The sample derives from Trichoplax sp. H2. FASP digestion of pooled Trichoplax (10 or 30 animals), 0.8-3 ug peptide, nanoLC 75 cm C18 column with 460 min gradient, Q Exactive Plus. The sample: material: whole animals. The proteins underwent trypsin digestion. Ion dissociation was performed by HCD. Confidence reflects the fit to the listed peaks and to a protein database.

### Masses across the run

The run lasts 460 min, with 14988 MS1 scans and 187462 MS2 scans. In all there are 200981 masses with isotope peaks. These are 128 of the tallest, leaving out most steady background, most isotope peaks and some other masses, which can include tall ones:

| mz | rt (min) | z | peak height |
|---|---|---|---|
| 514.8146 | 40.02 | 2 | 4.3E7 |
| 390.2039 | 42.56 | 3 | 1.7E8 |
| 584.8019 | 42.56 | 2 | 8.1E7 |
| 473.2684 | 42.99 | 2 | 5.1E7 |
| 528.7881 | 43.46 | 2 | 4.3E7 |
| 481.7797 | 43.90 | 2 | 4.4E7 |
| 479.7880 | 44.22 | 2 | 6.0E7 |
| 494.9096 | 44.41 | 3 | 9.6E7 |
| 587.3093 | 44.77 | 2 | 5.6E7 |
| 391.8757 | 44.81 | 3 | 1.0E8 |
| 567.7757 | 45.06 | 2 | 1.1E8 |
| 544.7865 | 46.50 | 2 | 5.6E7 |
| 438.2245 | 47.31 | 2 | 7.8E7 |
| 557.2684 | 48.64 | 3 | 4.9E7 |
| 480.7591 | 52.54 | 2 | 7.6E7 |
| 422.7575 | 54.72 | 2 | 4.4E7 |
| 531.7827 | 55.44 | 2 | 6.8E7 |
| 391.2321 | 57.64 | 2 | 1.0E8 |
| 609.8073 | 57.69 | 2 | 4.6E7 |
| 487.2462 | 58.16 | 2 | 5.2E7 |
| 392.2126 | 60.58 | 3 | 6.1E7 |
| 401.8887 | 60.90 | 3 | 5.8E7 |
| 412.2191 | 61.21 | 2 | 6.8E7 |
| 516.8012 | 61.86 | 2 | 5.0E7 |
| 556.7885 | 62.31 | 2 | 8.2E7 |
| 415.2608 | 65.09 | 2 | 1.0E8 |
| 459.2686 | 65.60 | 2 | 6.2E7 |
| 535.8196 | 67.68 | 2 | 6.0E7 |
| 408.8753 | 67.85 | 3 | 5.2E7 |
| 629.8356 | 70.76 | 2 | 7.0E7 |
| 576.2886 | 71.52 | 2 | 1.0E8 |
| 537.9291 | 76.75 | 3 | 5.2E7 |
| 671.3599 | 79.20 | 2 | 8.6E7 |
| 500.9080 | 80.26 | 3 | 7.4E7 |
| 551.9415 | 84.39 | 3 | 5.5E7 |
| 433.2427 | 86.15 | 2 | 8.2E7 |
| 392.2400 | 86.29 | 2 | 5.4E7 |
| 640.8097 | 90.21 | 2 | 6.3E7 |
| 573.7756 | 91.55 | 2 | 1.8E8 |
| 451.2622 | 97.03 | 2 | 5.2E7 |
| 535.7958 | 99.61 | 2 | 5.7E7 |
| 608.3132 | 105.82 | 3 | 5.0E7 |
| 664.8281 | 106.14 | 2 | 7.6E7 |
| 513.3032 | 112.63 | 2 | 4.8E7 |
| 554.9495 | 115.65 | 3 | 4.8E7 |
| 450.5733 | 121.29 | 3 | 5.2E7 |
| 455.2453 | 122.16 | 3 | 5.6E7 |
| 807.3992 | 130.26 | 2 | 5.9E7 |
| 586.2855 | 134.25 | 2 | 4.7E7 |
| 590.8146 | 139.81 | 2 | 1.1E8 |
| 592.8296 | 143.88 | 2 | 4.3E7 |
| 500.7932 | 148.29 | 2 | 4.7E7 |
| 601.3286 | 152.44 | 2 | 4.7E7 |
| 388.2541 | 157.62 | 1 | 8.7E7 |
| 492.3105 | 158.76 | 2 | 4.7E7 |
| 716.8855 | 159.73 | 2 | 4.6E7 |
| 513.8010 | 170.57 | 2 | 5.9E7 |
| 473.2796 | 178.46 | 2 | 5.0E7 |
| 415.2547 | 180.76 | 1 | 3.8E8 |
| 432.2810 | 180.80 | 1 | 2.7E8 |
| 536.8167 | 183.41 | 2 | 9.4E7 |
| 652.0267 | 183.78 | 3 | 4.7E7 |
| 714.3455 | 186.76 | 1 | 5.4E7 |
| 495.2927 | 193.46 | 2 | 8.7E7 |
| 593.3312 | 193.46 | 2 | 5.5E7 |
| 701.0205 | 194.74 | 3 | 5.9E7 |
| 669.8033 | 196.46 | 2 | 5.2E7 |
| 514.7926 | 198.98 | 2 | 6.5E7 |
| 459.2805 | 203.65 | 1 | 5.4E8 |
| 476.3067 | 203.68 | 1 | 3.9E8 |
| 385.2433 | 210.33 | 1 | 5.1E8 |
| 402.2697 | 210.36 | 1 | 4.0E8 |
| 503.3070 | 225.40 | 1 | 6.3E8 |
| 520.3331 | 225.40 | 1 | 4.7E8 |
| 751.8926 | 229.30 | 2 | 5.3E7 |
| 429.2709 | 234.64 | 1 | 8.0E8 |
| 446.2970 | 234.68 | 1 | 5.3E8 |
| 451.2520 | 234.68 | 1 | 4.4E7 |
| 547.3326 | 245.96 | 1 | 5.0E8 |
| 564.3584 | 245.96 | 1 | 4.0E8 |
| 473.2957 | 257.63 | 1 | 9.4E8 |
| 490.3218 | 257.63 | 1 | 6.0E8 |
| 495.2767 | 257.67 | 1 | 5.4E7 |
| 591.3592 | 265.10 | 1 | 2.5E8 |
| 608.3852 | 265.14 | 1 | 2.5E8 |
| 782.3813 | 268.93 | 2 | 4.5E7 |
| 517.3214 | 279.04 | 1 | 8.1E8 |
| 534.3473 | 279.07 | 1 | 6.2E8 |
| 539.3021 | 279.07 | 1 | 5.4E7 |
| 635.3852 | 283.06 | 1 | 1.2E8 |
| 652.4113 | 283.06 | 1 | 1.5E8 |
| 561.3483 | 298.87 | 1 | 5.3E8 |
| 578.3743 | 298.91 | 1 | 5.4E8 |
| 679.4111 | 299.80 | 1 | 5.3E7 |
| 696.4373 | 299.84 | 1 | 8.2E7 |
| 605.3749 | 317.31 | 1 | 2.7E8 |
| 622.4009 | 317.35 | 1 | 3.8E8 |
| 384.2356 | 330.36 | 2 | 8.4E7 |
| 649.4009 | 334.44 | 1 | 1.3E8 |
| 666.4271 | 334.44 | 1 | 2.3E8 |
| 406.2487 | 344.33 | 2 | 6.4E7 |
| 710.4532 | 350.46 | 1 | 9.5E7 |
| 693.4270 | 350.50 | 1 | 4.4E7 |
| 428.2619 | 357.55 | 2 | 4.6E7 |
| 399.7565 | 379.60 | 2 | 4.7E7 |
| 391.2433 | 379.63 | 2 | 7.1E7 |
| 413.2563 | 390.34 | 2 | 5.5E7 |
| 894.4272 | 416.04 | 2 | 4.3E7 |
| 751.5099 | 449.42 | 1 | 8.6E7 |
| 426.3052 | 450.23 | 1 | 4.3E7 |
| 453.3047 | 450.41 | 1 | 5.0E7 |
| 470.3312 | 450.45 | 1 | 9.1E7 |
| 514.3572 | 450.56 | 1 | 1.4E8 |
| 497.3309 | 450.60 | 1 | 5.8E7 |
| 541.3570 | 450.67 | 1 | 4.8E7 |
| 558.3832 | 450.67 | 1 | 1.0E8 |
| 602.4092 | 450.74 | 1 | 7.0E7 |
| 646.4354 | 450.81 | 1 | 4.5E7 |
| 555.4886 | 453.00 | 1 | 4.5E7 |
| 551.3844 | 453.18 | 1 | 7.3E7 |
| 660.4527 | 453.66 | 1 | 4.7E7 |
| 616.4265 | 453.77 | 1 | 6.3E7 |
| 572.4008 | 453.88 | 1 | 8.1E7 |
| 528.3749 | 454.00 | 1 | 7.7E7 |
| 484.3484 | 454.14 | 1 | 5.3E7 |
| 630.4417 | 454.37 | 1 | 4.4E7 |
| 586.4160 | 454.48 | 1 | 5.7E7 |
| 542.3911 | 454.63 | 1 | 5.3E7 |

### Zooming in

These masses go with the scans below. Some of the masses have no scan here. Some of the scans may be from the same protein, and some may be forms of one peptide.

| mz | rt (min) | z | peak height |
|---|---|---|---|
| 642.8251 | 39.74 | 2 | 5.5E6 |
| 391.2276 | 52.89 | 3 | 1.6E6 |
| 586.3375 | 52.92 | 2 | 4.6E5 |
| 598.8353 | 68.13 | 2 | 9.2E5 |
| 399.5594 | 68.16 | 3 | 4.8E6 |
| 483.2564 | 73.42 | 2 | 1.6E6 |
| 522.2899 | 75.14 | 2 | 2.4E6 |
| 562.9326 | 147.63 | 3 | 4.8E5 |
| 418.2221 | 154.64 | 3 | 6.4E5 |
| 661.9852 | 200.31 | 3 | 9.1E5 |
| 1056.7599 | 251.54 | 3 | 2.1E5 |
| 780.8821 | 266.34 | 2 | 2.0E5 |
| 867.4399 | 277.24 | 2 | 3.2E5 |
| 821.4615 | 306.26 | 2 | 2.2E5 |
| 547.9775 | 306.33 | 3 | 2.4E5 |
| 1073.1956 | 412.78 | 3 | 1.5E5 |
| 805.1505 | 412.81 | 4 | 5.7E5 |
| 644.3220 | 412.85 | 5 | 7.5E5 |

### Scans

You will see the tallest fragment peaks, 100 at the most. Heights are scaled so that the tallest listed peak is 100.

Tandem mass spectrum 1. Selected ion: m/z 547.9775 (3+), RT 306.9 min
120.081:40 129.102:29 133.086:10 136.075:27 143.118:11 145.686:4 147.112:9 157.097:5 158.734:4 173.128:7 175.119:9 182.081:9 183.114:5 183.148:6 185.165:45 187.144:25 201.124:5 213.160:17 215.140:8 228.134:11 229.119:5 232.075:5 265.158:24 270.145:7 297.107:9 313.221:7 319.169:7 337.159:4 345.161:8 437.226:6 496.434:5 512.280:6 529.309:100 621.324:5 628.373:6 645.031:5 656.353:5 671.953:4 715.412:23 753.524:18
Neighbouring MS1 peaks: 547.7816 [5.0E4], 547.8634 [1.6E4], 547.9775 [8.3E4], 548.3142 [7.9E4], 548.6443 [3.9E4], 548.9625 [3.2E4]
What each peak is:
529.309	y5
187.144	a2
265.158	y5++
715.412	y7
175.119	y1
215.140	b2
319.169	y3
512.280	y5-NH3
628.373	y6
656.353	b6
Proposed peptides: {"TLNDLVASISVPISGR": "90%"}
Protein: JmjC domain-containing protein (TRIADDRAFT_63974, B3RX21, Trichoplax adhaerens)

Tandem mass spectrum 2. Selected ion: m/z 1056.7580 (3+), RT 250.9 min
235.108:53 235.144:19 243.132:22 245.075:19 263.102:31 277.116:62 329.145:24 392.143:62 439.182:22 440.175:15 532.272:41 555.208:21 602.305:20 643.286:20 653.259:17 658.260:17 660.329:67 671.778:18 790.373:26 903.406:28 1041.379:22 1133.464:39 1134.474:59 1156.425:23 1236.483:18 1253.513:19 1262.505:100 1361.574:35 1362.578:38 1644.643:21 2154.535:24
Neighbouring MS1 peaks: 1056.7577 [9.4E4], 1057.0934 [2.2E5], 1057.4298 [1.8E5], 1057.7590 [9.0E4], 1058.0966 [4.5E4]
What each peak is:
1262.505	y10
660.329	y5
392.143	internal-DFE
532.272	y4
1133.464	y9
1362.578	y11 iso1
1361.574	y11
903.406	y7
329.145	internal-NVD
243.132	y2-H2O
439.182	internal-PPED
1644.643	b15
555.208	internal-DFEY
1236.483	b12-NH3
Proposed peptides: {"EGGPPEDDNENVDFEYVEDDNEQRDEL": "90%"}
Protein: JmjC domain-containing protein (TRIADDRAFT_63974, B3RX21, Trichoplax adhaerens)

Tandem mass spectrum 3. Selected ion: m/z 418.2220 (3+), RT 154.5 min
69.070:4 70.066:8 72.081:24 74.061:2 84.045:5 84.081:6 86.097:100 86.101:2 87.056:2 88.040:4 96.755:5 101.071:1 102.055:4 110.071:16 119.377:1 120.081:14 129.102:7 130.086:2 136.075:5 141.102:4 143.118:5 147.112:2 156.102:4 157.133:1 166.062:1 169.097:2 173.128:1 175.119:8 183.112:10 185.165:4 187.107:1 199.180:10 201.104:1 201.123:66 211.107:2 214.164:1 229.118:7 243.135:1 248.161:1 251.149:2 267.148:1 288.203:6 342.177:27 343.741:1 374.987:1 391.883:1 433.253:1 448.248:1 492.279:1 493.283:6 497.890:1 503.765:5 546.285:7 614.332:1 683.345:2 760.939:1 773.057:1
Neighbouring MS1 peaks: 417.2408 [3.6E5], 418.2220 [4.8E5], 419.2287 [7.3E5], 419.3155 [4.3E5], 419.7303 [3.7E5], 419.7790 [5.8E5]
What each peak is:
86.097	imm. L/I
201.123	a2
342.177	y5++
72.081	imm. V
110.071	imm. H
175.119	y1
546.285	y4
229.118	b2
288.203	y2
503.765	y8-H2O++
84.045	imm. E-H2O
102.055	imm. E
88.040	a1
211.107	b2-H2O
251.149	internal-IH
683.345	y5
243.135	internal-LE
448.248	y7++
Proposed peptides: {"DLEVIHEELR": "98%"}
Protein: Obg-like ATPase 1 (TRIADDRAFT_30808, B3S896, Trichoplax adhaerens)

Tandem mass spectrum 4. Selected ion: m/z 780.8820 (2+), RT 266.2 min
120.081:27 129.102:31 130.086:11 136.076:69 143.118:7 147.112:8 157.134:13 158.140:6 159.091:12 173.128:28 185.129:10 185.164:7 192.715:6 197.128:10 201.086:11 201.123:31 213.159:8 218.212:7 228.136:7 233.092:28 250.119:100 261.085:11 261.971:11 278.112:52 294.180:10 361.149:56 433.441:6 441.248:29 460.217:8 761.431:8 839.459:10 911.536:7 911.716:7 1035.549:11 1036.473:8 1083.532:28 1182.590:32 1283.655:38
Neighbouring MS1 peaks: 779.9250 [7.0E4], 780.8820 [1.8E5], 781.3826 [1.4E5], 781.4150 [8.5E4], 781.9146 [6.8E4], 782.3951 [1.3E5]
What each peak is:
250.119	a2
136.076	imm. Y
361.149	b3-H2O
278.112	b2
1283.655	y11
1182.590	y10
129.102	y1-H2O
201.123	internal-TV
441.248	y3
173.128	internal-TV-CO
1083.532	y9
120.081	imm. F
130.086	y1-NH3
261.085	b2-NH3
294.180	y2
839.459	y7
147.112	y1
460.217	b4-H2O
Proposed peptides: {"NYTVEDGDIIFFK": "99%"}
Protein: Obg-like ATPase 1 (TRIADDRAFT_30808, B3S896, Trichoplax adhaerens)

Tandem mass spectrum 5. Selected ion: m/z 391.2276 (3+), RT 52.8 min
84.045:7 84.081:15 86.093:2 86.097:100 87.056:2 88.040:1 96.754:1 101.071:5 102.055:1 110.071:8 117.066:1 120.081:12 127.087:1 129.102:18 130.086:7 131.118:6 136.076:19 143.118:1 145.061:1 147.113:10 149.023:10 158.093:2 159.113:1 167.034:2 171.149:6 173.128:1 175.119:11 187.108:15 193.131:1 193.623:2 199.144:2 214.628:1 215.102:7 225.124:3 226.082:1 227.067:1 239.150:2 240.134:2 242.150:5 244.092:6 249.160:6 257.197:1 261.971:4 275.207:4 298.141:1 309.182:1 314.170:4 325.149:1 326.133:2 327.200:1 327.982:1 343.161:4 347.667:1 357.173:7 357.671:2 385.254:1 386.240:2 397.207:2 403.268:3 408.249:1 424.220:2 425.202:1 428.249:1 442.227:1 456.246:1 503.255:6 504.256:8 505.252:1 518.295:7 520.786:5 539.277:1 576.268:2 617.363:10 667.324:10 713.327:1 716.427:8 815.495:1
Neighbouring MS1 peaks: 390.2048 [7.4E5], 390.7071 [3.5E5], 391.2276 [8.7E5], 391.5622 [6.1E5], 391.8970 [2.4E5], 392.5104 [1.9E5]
What each peak is:
86.097	imm. L/I
129.102	y1-H2O
84.081	imm. K-NH3
187.108	internal-DV-CO
617.363	y5
147.113	y1
716.427	y6
357.173	b3
215.102	internal-DV
130.086	y1-NH3
518.295	y4
84.045	imm. Q-NH3
244.092	internal-QD
171.149	internal-VV-CO
101.071	imm. Q
242.150	b2
520.786	y9-H2O++
314.170	internal-DVV
343.161	internal-QDV
275.207	y2
225.124	b2-NH3
403.268	y3
199.144	internal-VV
193.623	y3-NH3++
386.240	y3-NH3
385.254	y3-H2O
309.182	y5++
815.495	y7
456.246	b4
408.249	y7++
442.227	internal-QDVV
257.197	y2-H2O
88.040	imm. D
428.249	a4
Proposed peptides: {"IQDVVVDQKK": "99%"}
Protein: Obg-like ATPase 1 (TRIADDRAFT_30808, B3S896, Trichoplax adhaerens)

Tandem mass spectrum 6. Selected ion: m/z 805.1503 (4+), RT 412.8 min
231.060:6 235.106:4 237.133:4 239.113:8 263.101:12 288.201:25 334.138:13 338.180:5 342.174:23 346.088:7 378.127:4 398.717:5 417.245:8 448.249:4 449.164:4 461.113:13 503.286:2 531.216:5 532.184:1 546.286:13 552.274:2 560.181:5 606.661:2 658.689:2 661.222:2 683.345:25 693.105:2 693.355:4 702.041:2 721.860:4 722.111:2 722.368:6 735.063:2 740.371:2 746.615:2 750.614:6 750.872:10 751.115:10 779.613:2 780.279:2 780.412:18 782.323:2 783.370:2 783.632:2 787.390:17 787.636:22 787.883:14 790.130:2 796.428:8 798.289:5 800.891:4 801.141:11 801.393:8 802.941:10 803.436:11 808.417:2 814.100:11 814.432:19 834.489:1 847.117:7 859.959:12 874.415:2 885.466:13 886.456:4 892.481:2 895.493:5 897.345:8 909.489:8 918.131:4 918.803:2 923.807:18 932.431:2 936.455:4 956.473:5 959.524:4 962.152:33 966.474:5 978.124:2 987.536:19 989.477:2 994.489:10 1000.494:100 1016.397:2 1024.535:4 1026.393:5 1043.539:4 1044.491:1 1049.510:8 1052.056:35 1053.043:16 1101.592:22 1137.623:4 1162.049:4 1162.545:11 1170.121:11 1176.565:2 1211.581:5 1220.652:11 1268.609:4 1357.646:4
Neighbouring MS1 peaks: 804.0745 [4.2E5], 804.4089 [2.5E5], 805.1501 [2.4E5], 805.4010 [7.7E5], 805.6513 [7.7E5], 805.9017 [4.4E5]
Compared with scan 3, this peptide measures about 1964.93 Da heavier. The peaks in common include that scan's y2, y4, y5, y5++ and y7++.
What each peak is:
1000.494	y26+++
1052.056	y18++
962.152	y25+++
288.201	y2
683.345	y5
342.174	y5++
787.636	y27++++ iso1
1101.592	y19++
814.432	y21+++ iso1
987.536	y17++
780.412	y20+++
923.807	y24+++
787.390	y27++++
787.883	y27++++ iso2
334.138	b3
546.286	y4
885.466	y23+++
461.113	internal-DDDD
263.101	internal-FD
859.959	y14++
801.141	precursor-NH3++++ iso1
814.100	y21+++
1170.121	y20++
803.436	y13++ iso1
1162.545	b21++ iso1
1220.652	y21++
750.872	y26++++ iso1
802.941	y13++
909.489	y15++
239.113	internal-TH
417.245	y3
796.428	y6
1049.510	y27+++
801.393	precursor-NH3++++ iso2
346.088	internal-DDD
847.117	y22+++
750.614	y26++++
231.060	internal-DD
398.717	y6++
1211.581	b22++
895.493	y7
338.180	internal-VTH
448.249	y7++
800.891	precursor-NH3++++
1043.539	y18-NH3++
1162.049	b21++
449.164	b4
1137.623	y9
235.106	internal-FD-CO
1024.535	y8
237.133	internal-HV
378.127	internal-FDD
721.860	y25++++
1016.397	b9
606.661	y15+++
658.689	y17+++
722.111	y25++++ iso1
Proposed peptides: {"AFDDDDVTHVEGVVNPVRDLEVIHEELR": "99%"}
Protein: Obg-like ATPase 1 (TRIADDRAFT_30808, B3S896, Trichoplax adhaerens)

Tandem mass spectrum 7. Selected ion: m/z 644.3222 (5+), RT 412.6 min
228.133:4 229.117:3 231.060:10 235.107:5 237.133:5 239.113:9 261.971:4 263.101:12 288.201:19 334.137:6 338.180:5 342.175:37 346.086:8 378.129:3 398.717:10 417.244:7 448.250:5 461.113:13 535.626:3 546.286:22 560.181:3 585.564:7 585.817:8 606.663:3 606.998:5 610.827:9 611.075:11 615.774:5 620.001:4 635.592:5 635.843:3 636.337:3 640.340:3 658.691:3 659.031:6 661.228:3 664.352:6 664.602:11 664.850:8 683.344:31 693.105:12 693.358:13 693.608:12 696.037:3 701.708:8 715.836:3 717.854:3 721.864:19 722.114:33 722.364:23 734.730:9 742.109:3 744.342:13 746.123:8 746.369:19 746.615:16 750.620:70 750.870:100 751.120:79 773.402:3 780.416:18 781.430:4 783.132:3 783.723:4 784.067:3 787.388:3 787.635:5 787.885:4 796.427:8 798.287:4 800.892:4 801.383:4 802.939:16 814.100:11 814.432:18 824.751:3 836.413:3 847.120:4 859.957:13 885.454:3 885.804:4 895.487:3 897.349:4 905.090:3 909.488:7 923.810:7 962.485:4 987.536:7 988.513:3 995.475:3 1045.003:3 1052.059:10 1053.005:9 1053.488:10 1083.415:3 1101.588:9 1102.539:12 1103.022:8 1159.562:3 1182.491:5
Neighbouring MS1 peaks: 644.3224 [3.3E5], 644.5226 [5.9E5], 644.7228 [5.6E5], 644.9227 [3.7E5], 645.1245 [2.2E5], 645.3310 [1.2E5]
The same neutral mass as scan 6, at another charge and at about the same time. Shared peaks include that scan's y17++, y17+++, y18++, y19++, y20+++, y21+++, y22+++ and y24+++.
What each peak is:
342.175	y5++
683.344	y5
546.286	y4
288.201	y2
814.432	y21+++ iso1
780.416	y20+++
802.939	y13++
461.113	internal-DDDD
859.957	y14++
814.100	y21+++
1052.059	y18++
398.717	y6++
1101.588	y19++
734.730	y19+++
796.427	y6
346.086	internal-DDD
701.708	y18+++
417.244	y3
923.810	y24+++
987.536	y17++
909.488	y15++
334.137	b3
659.031	y17+++ iso1
448.250	y7++
338.180	internal-VTH
606.998	y15+++ iso1
847.120	y22+++
535.626	y13+++
606.663	y15+++
658.691	y17+++
895.487	y7
378.129	internal-FDD
Proposed peptides: {"AFDDDDVTHVEGVVNPVRDLEVIHEELR": "99%"}
Protein: Obg-like ATPase 1 (TRIADDRAFT_30808, B3S896, Trichoplax adhaerens)

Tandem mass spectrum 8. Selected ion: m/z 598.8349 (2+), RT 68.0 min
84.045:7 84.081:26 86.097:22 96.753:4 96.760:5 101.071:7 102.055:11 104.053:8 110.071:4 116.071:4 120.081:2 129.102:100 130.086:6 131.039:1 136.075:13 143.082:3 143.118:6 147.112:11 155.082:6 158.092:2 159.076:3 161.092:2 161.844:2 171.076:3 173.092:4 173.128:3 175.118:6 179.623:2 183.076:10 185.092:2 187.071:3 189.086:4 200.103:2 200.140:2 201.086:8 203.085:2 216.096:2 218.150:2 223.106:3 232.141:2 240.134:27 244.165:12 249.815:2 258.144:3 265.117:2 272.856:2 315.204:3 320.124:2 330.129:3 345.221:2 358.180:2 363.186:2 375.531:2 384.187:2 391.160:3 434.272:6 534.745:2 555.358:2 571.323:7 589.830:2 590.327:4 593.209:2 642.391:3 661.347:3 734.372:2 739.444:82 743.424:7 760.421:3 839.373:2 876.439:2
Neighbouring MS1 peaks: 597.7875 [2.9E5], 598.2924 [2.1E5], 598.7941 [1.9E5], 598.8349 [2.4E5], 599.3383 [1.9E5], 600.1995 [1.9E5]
What each peak is:
739.444	y7
84.081	imm. K-NH3
86.097	imm. L/I
102.055	a1
183.076	b2-H2O
201.086	b2
84.045	imm. E-H2O
175.118	y1
434.272	y8++
173.092	a2
330.129	b3
642.391	y6
589.830	precursor-H2O++
555.358	y5
232.141	y2
345.221	y3
158.092	y1-NH3
Proposed peptides: {"EAEKPSPLLGR": "99%"}
Protein: Obg-like ATPase 1 (TRIADDRAFT_30808, B3S896, Trichoplax adhaerens)

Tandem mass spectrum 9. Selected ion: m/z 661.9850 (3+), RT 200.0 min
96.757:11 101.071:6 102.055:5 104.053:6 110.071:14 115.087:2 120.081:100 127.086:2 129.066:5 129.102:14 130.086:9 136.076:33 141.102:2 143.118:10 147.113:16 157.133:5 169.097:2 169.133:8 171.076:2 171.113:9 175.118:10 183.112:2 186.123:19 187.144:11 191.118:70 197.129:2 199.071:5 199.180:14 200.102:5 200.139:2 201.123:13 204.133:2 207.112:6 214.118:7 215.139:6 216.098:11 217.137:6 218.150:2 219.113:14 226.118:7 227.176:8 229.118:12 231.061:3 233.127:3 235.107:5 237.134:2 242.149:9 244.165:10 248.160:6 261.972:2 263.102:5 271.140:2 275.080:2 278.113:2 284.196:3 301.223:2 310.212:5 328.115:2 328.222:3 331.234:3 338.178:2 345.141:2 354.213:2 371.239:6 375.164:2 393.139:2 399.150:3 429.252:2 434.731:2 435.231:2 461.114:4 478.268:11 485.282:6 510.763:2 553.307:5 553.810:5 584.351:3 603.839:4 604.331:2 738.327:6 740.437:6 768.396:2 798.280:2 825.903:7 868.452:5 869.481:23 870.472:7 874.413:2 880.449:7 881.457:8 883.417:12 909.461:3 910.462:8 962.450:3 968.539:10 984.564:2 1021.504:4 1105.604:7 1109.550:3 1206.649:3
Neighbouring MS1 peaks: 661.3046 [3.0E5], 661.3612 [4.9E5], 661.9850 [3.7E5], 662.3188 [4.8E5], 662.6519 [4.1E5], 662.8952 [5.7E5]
Relative to scan 6, the neutral mass is about 1233.64 Da lighter. Shifted by that mass, divided by the ion's charge: scan 6's y13++ to 186.123 (y3++ here), y20++ to 553.307 (y10++ here), y21++ to 603.839 (y11++ here).
What each peak is:
120.081	imm. F
191.118	a2
869.481	y8
186.123	y3++
110.071	imm. H
219.113	b2
201.123	internal-VT
229.118	internal-VE
883.417	y16++
968.539	y9
175.118	y1
169.133	internal-PV-CO
1105.604	y10
825.903	y15++
214.118	internal-VN
371.239	y3
740.437	y7
485.282	y4
235.107	internal-FD-CO
263.102	internal-FD
553.810	y10++ iso1
102.055	imm. E
553.307	y10++
461.114	internal-DDDD
603.839	y11++
584.351	y5
231.061	internal-DD
1206.649	y11
237.134	internal-HV
874.413	y16-H2O++
197.129	internal-PV
183.112	internal-VT-H2O
354.213	y3-NH3
768.396	y14++
Proposed peptides: {"AFDDDDVTHVEGVVNPVR": "99%"}
Protein: Obg-like ATPase 1 (TRIADDRAFT_30808, B3S896, Trichoplax adhaerens)

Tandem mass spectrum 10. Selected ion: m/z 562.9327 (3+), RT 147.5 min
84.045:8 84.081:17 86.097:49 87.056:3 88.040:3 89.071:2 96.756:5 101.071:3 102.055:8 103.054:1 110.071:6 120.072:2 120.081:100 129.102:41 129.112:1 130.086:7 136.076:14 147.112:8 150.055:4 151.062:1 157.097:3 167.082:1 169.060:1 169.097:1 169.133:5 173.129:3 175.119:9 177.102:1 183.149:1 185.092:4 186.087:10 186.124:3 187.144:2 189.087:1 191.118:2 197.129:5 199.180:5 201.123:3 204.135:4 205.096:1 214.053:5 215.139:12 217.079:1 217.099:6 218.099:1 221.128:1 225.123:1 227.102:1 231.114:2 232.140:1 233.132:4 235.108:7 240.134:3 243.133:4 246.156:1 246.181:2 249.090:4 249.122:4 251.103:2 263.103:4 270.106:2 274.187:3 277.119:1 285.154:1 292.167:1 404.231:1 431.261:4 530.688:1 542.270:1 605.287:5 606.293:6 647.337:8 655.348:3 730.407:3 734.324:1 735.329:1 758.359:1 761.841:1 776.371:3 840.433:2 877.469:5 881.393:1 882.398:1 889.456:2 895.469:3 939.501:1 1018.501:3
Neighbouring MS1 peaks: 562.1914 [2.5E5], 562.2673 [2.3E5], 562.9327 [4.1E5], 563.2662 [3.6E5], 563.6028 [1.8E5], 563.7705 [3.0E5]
What each peak is:
120.081	imm. F
86.097	imm. L/I
129.102	y1-H2O
84.081	imm. K-NH3
136.076	imm. Y
215.139	internal-EL-CO
186.087	internal-AN
147.112	y1
647.337	y6
84.045	imm. E-H2O
102.055	imm. E
235.108	a2
130.086	y1-NH3
243.133	internal-EL
431.261	y4
263.103	b2
87.056	imm. N
776.371	y7
88.040	imm. D
1018.501	y9
246.181	y2
889.456	y8
217.079	internal-ES
225.123	internal-EL-H2O
758.359	y7-H2O
189.087	internal-ES-CO
292.167	internal-YK
761.841	b13-H2O++
285.154	internal-ANV
Proposed peptides: {"FDDYKELESEANVK": "99%"}
Protein: Obg-like ATPase 1 (TRIADDRAFT_30808, B3S896, Trichoplax adhaerens)

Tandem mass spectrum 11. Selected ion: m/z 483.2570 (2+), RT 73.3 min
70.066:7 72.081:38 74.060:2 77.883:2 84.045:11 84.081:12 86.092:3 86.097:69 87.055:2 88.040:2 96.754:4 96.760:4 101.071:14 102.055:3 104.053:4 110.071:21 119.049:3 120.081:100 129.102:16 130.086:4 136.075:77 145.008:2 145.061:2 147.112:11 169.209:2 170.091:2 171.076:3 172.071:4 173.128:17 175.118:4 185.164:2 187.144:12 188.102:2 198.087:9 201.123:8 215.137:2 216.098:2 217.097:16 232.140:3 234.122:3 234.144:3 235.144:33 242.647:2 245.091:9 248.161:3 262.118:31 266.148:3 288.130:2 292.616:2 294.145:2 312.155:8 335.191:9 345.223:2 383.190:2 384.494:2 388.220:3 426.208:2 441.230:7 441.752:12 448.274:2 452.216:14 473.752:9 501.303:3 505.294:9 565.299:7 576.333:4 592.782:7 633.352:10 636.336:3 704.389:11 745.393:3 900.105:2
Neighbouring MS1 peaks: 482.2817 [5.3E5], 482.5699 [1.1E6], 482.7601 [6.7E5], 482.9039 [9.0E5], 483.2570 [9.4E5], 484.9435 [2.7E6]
What each peak is:
120.081	imm. F
86.097	imm. L/I
262.118	b2
129.102	y1-H2O
84.081	imm. K-NH3
704.389	y8
147.112	y1
633.352	y7
335.191	y3
505.294	y5
245.091	b2-NH3
130.086	y1-NH3
576.333	y6
234.144	y2
234.122	a2
87.055	imm. N
74.060	imm. T
448.274	y4
Proposed peptides: {"FNAGAGLTSK": "99%"}
Protein: Obg-like ATPase 1 (TRIADDRAFT_30808, B3S896, Trichoplax adhaerens)

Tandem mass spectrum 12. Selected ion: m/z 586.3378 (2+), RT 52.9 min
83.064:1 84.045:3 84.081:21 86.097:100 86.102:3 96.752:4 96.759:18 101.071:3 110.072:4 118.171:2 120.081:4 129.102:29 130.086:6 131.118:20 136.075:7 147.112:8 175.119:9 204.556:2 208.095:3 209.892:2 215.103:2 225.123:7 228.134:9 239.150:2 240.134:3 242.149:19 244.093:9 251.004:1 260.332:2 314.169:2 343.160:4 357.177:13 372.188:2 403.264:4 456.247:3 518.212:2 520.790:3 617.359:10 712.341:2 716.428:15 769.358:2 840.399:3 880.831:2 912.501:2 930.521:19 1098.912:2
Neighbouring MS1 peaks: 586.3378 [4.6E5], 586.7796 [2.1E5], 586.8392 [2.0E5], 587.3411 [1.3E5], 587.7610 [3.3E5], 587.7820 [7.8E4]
Same neutral mass as scan 5, at another charge and at about the same time. Recurring here: scan 5's b2, b3, b4, y1, y3, y5 and y6.
What each peak is:
86.097	imm. L/I
129.102	y1-H2O
84.081	imm. K-NH3
242.149	b2
930.521	y8
716.428	y6
357.177	b3
617.359	y5
244.093	internal-QD
147.112	y1
225.123	b2-NH3
130.086	y1-NH3
403.264	y3
343.160	internal-QDV
101.071	imm. Q
520.790	y9-H2O++
84.045	imm. Q-NH3
456.247	b4
314.169	internal-DVV
215.103	internal-DV
912.501	y8-H2O
372.188	internal-DQK
Proposed peptides: {"IQDVVVDQKK": "99%"}
Protein: Obg-like ATPase 1 (TRIADDRAFT_30808, B3S896, Trichoplax adhaerens)

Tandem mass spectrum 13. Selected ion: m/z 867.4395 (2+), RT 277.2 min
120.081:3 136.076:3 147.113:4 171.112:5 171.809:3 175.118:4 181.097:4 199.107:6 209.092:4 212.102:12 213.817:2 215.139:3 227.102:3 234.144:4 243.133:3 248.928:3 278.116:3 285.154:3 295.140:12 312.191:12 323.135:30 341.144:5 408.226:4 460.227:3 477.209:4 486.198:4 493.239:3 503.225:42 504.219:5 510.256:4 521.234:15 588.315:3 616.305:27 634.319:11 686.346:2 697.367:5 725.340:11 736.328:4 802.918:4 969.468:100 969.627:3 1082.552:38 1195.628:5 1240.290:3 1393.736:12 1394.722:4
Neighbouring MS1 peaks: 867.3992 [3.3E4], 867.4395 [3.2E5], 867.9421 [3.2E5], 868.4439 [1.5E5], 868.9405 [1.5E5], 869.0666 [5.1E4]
What each peak is:
969.468	y9
1082.552	y10
323.135	b3-H2O
521.234	b5-H2O
1393.736	y13
212.102	internal-PN
312.191	internal-PTI
634.319	b6-H2O
725.340	y7
199.107	a2
1195.628	y11
341.144	b3
697.367	y13++
510.256	y4
209.092	b2-H2O
802.918	y15++
234.144	y2
147.113	y1
120.081	imm. F
227.102	b2
215.139	internal-TI
Proposed peptides: {"EPNPTIIPFSGAFESK": "99%"}
Protein: Obg-like ATPase 1 (TRIADDRAFT_30808, B3S896, Trichoplax adhaerens)

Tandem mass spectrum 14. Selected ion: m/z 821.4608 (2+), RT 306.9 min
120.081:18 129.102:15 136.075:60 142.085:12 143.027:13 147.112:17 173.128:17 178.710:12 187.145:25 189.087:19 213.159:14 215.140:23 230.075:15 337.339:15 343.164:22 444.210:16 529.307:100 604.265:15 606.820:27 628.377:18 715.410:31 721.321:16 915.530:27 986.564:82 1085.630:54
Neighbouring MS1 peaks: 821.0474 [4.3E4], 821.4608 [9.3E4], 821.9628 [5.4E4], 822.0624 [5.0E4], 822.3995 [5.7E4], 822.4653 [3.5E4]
Same neutral mass as scan 1, at another charge and at about the same time. Shared peaks include that scan's b2, y5, y6 and y7.
What each peak is:
529.307	y5
986.564	y10
1085.630	y11
715.410	y7
915.530	y9
187.145	a2
215.140	b2
343.164	internal-LND
628.377	y6
444.210	b4
230.075	internal-ND
213.159	internal-LV
Proposed peptides: {"TLNDLVASISVPISGR": "99%"}
Protein: JmjC domain-containing protein (TRIADDRAFT_63974, B3RX21, Trichoplax adhaerens)

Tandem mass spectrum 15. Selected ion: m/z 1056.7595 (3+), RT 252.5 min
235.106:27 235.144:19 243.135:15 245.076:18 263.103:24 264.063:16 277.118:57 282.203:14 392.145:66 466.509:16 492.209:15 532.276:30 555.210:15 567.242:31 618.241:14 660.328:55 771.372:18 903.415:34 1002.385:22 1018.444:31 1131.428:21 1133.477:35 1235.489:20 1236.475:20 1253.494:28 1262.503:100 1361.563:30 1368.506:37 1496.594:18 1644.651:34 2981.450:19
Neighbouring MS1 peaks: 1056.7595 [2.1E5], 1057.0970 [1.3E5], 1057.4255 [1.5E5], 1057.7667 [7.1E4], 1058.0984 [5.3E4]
Same precursor as scan 2, but 2 min later. Recurring here: that scan's b15, y4, y5, y7, y9, y10 and y11.
What each peak is:
1262.503	y10
392.145	internal-DFE
277.118	internal-FE
660.328	y5
1368.506	b13
1133.477	y9
1644.651	b15
903.415	y7
1018.444	y8
567.242	b6
532.276	y4
1361.563	y11
1253.494	b12
235.106	internal-DF-CO
263.103	internal-DF
1236.475	b12-NH3
1235.489	b12-H2O
771.372	y6-H2O
245.076	internal-ED
243.135	y2-H2O
555.210	internal-DFEY
Proposed peptides: {"EGGPPEDDNENVDFEYVEDDNEQRDEL": "90%"}
Protein: JmjC domain-containing protein (TRIADDRAFT_63974, B3RX21, Trichoplax adhaerens)

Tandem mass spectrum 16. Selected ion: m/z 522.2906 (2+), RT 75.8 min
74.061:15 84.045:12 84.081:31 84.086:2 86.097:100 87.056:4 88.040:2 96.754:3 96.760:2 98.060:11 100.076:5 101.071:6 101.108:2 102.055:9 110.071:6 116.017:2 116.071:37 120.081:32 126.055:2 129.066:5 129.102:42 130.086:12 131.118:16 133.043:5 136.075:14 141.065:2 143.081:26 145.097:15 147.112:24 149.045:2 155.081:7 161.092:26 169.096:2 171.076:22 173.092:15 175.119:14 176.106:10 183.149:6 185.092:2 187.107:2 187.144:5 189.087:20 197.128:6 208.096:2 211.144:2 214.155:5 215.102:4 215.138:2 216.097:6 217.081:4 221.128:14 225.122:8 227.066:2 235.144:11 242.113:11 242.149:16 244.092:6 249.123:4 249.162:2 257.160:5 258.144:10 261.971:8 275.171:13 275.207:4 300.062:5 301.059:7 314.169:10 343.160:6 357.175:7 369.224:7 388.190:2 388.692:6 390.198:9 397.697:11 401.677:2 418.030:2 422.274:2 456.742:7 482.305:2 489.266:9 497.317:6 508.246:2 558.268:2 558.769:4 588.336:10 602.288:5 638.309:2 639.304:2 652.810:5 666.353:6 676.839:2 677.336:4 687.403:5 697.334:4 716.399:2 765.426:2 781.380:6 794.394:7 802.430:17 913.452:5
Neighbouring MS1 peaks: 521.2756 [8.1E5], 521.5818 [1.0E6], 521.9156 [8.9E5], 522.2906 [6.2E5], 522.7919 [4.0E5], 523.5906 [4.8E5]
Compared with scan 5, the neutral mass is about 128.09 Da lighter. Recurring here: scan 5's b2, b3 and y1. Shifted by that mass: that scan's y3 to 275.171 (y2 here), y4 to 390.198 (y3 here), y5 to 489.266 (y4 here), y6 to 588.336 (y5 here), y7 to 687.403 (y6 here).
What each peak is:
86.097	imm. L/I
129.102	y1-H2O
84.081	imm. K-NH3
147.112	y1
802.430	y7
242.149	b2
275.171	y2
84.045	imm. Q-NH3
130.086	y1-NH3
258.144	y2-NH3
314.169	internal-DVV
588.336	y5
489.266	y4
390.198	y3
225.122	b2-NH3
456.742	y8-H2O++
357.175	b3
343.160	internal-QDV
101.071	imm. Q
257.160	y2-H2O
687.403	y6
214.155	a2
88.040	imm. D
101.108	imm. K
Proposed peptides: {"IQDVVVDQK": "99%"}
Protein: Obg-like ATPase 1 (TRIADDRAFT_30808, B3S896, Trichoplax adhaerens)

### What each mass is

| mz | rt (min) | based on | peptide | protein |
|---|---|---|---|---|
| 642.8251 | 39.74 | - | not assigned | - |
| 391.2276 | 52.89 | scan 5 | IQDVVVDQKK | Obg-like ATPase 1 (B3S896) |
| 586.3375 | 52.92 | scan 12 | IQDVVVDQKK | Obg-like ATPase 1 (B3S896) |
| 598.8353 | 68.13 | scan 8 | EAEKPSPLLGR | Obg-like ATPase 1 (B3S896) |
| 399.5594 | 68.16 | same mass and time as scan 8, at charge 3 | EAEKPSPLLGR | Obg-like ATPase 1 (B3S896) |
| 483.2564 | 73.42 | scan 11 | FNAGAGLTSK | Obg-like ATPase 1 (B3S896) |
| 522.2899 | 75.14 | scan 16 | IQDVVVDQK | Obg-like ATPase 1 (B3S896) |
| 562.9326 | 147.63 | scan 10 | FDDYKELESEANVK | Obg-like ATPase 1 (B3S896) |
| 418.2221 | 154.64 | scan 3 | DLEVIHEELR | Obg-like ATPase 1 (B3S896) |
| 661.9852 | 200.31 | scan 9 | AFDDDDVTHVEGVVNPVR | Obg-like ATPase 1 (B3S896) |
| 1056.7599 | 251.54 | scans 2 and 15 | EGGPPEDDNENVDFEYVEDDNEQRDEL | JmjC domain-containing protein (B3RX21) |
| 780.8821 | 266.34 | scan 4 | NYTVEDGDIIFFK | Obg-like ATPase 1 (B3S896) |
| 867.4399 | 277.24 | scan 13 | EPNPTIIPFSGAFESK | Obg-like ATPase 1 (B3S896) |
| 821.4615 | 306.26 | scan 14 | TLNDLVASISVPISGR | JmjC domain-containing protein (B3RX21) |
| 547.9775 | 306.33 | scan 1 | TLNDLVASISVPISGR | JmjC domain-containing protein (B3RX21) |
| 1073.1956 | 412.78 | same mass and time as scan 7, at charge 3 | AFDDDDVTHVEGVVNPVRDLEVIHEELR | Obg-like ATPase 1 (B3S896) |
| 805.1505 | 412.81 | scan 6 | AFDDDDVTHVEGVVNPVRDLEVIHEELR | Obg-like ATPase 1 (B3S896) |
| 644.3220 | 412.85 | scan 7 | AFDDDDVTHVEGVVNPVRDLEVIHEELR | Obg-like ATPase 1 (B3S896) |

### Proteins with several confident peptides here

- Scans 1, 2, 14 and 15: 2 peptides of JmjC domain-containing protein (TRIADDRAFT_63974, B3RX21, Trichoplax adhaerens). These scans cover residues 374-416 of its 416 residues.
- Scans 3, 4, 5, 6, 7, 8, 9, 10, 11, 12, 13 and 16: 10 peptides of Obg-like ATPase 1 (TRIADDRAFT_30808, B3S896, Trichoplax adhaerens). These scans cover residues 7-17, 119-146, 178-187, 243-258, 338-351 and 362-384 of its 386 residues.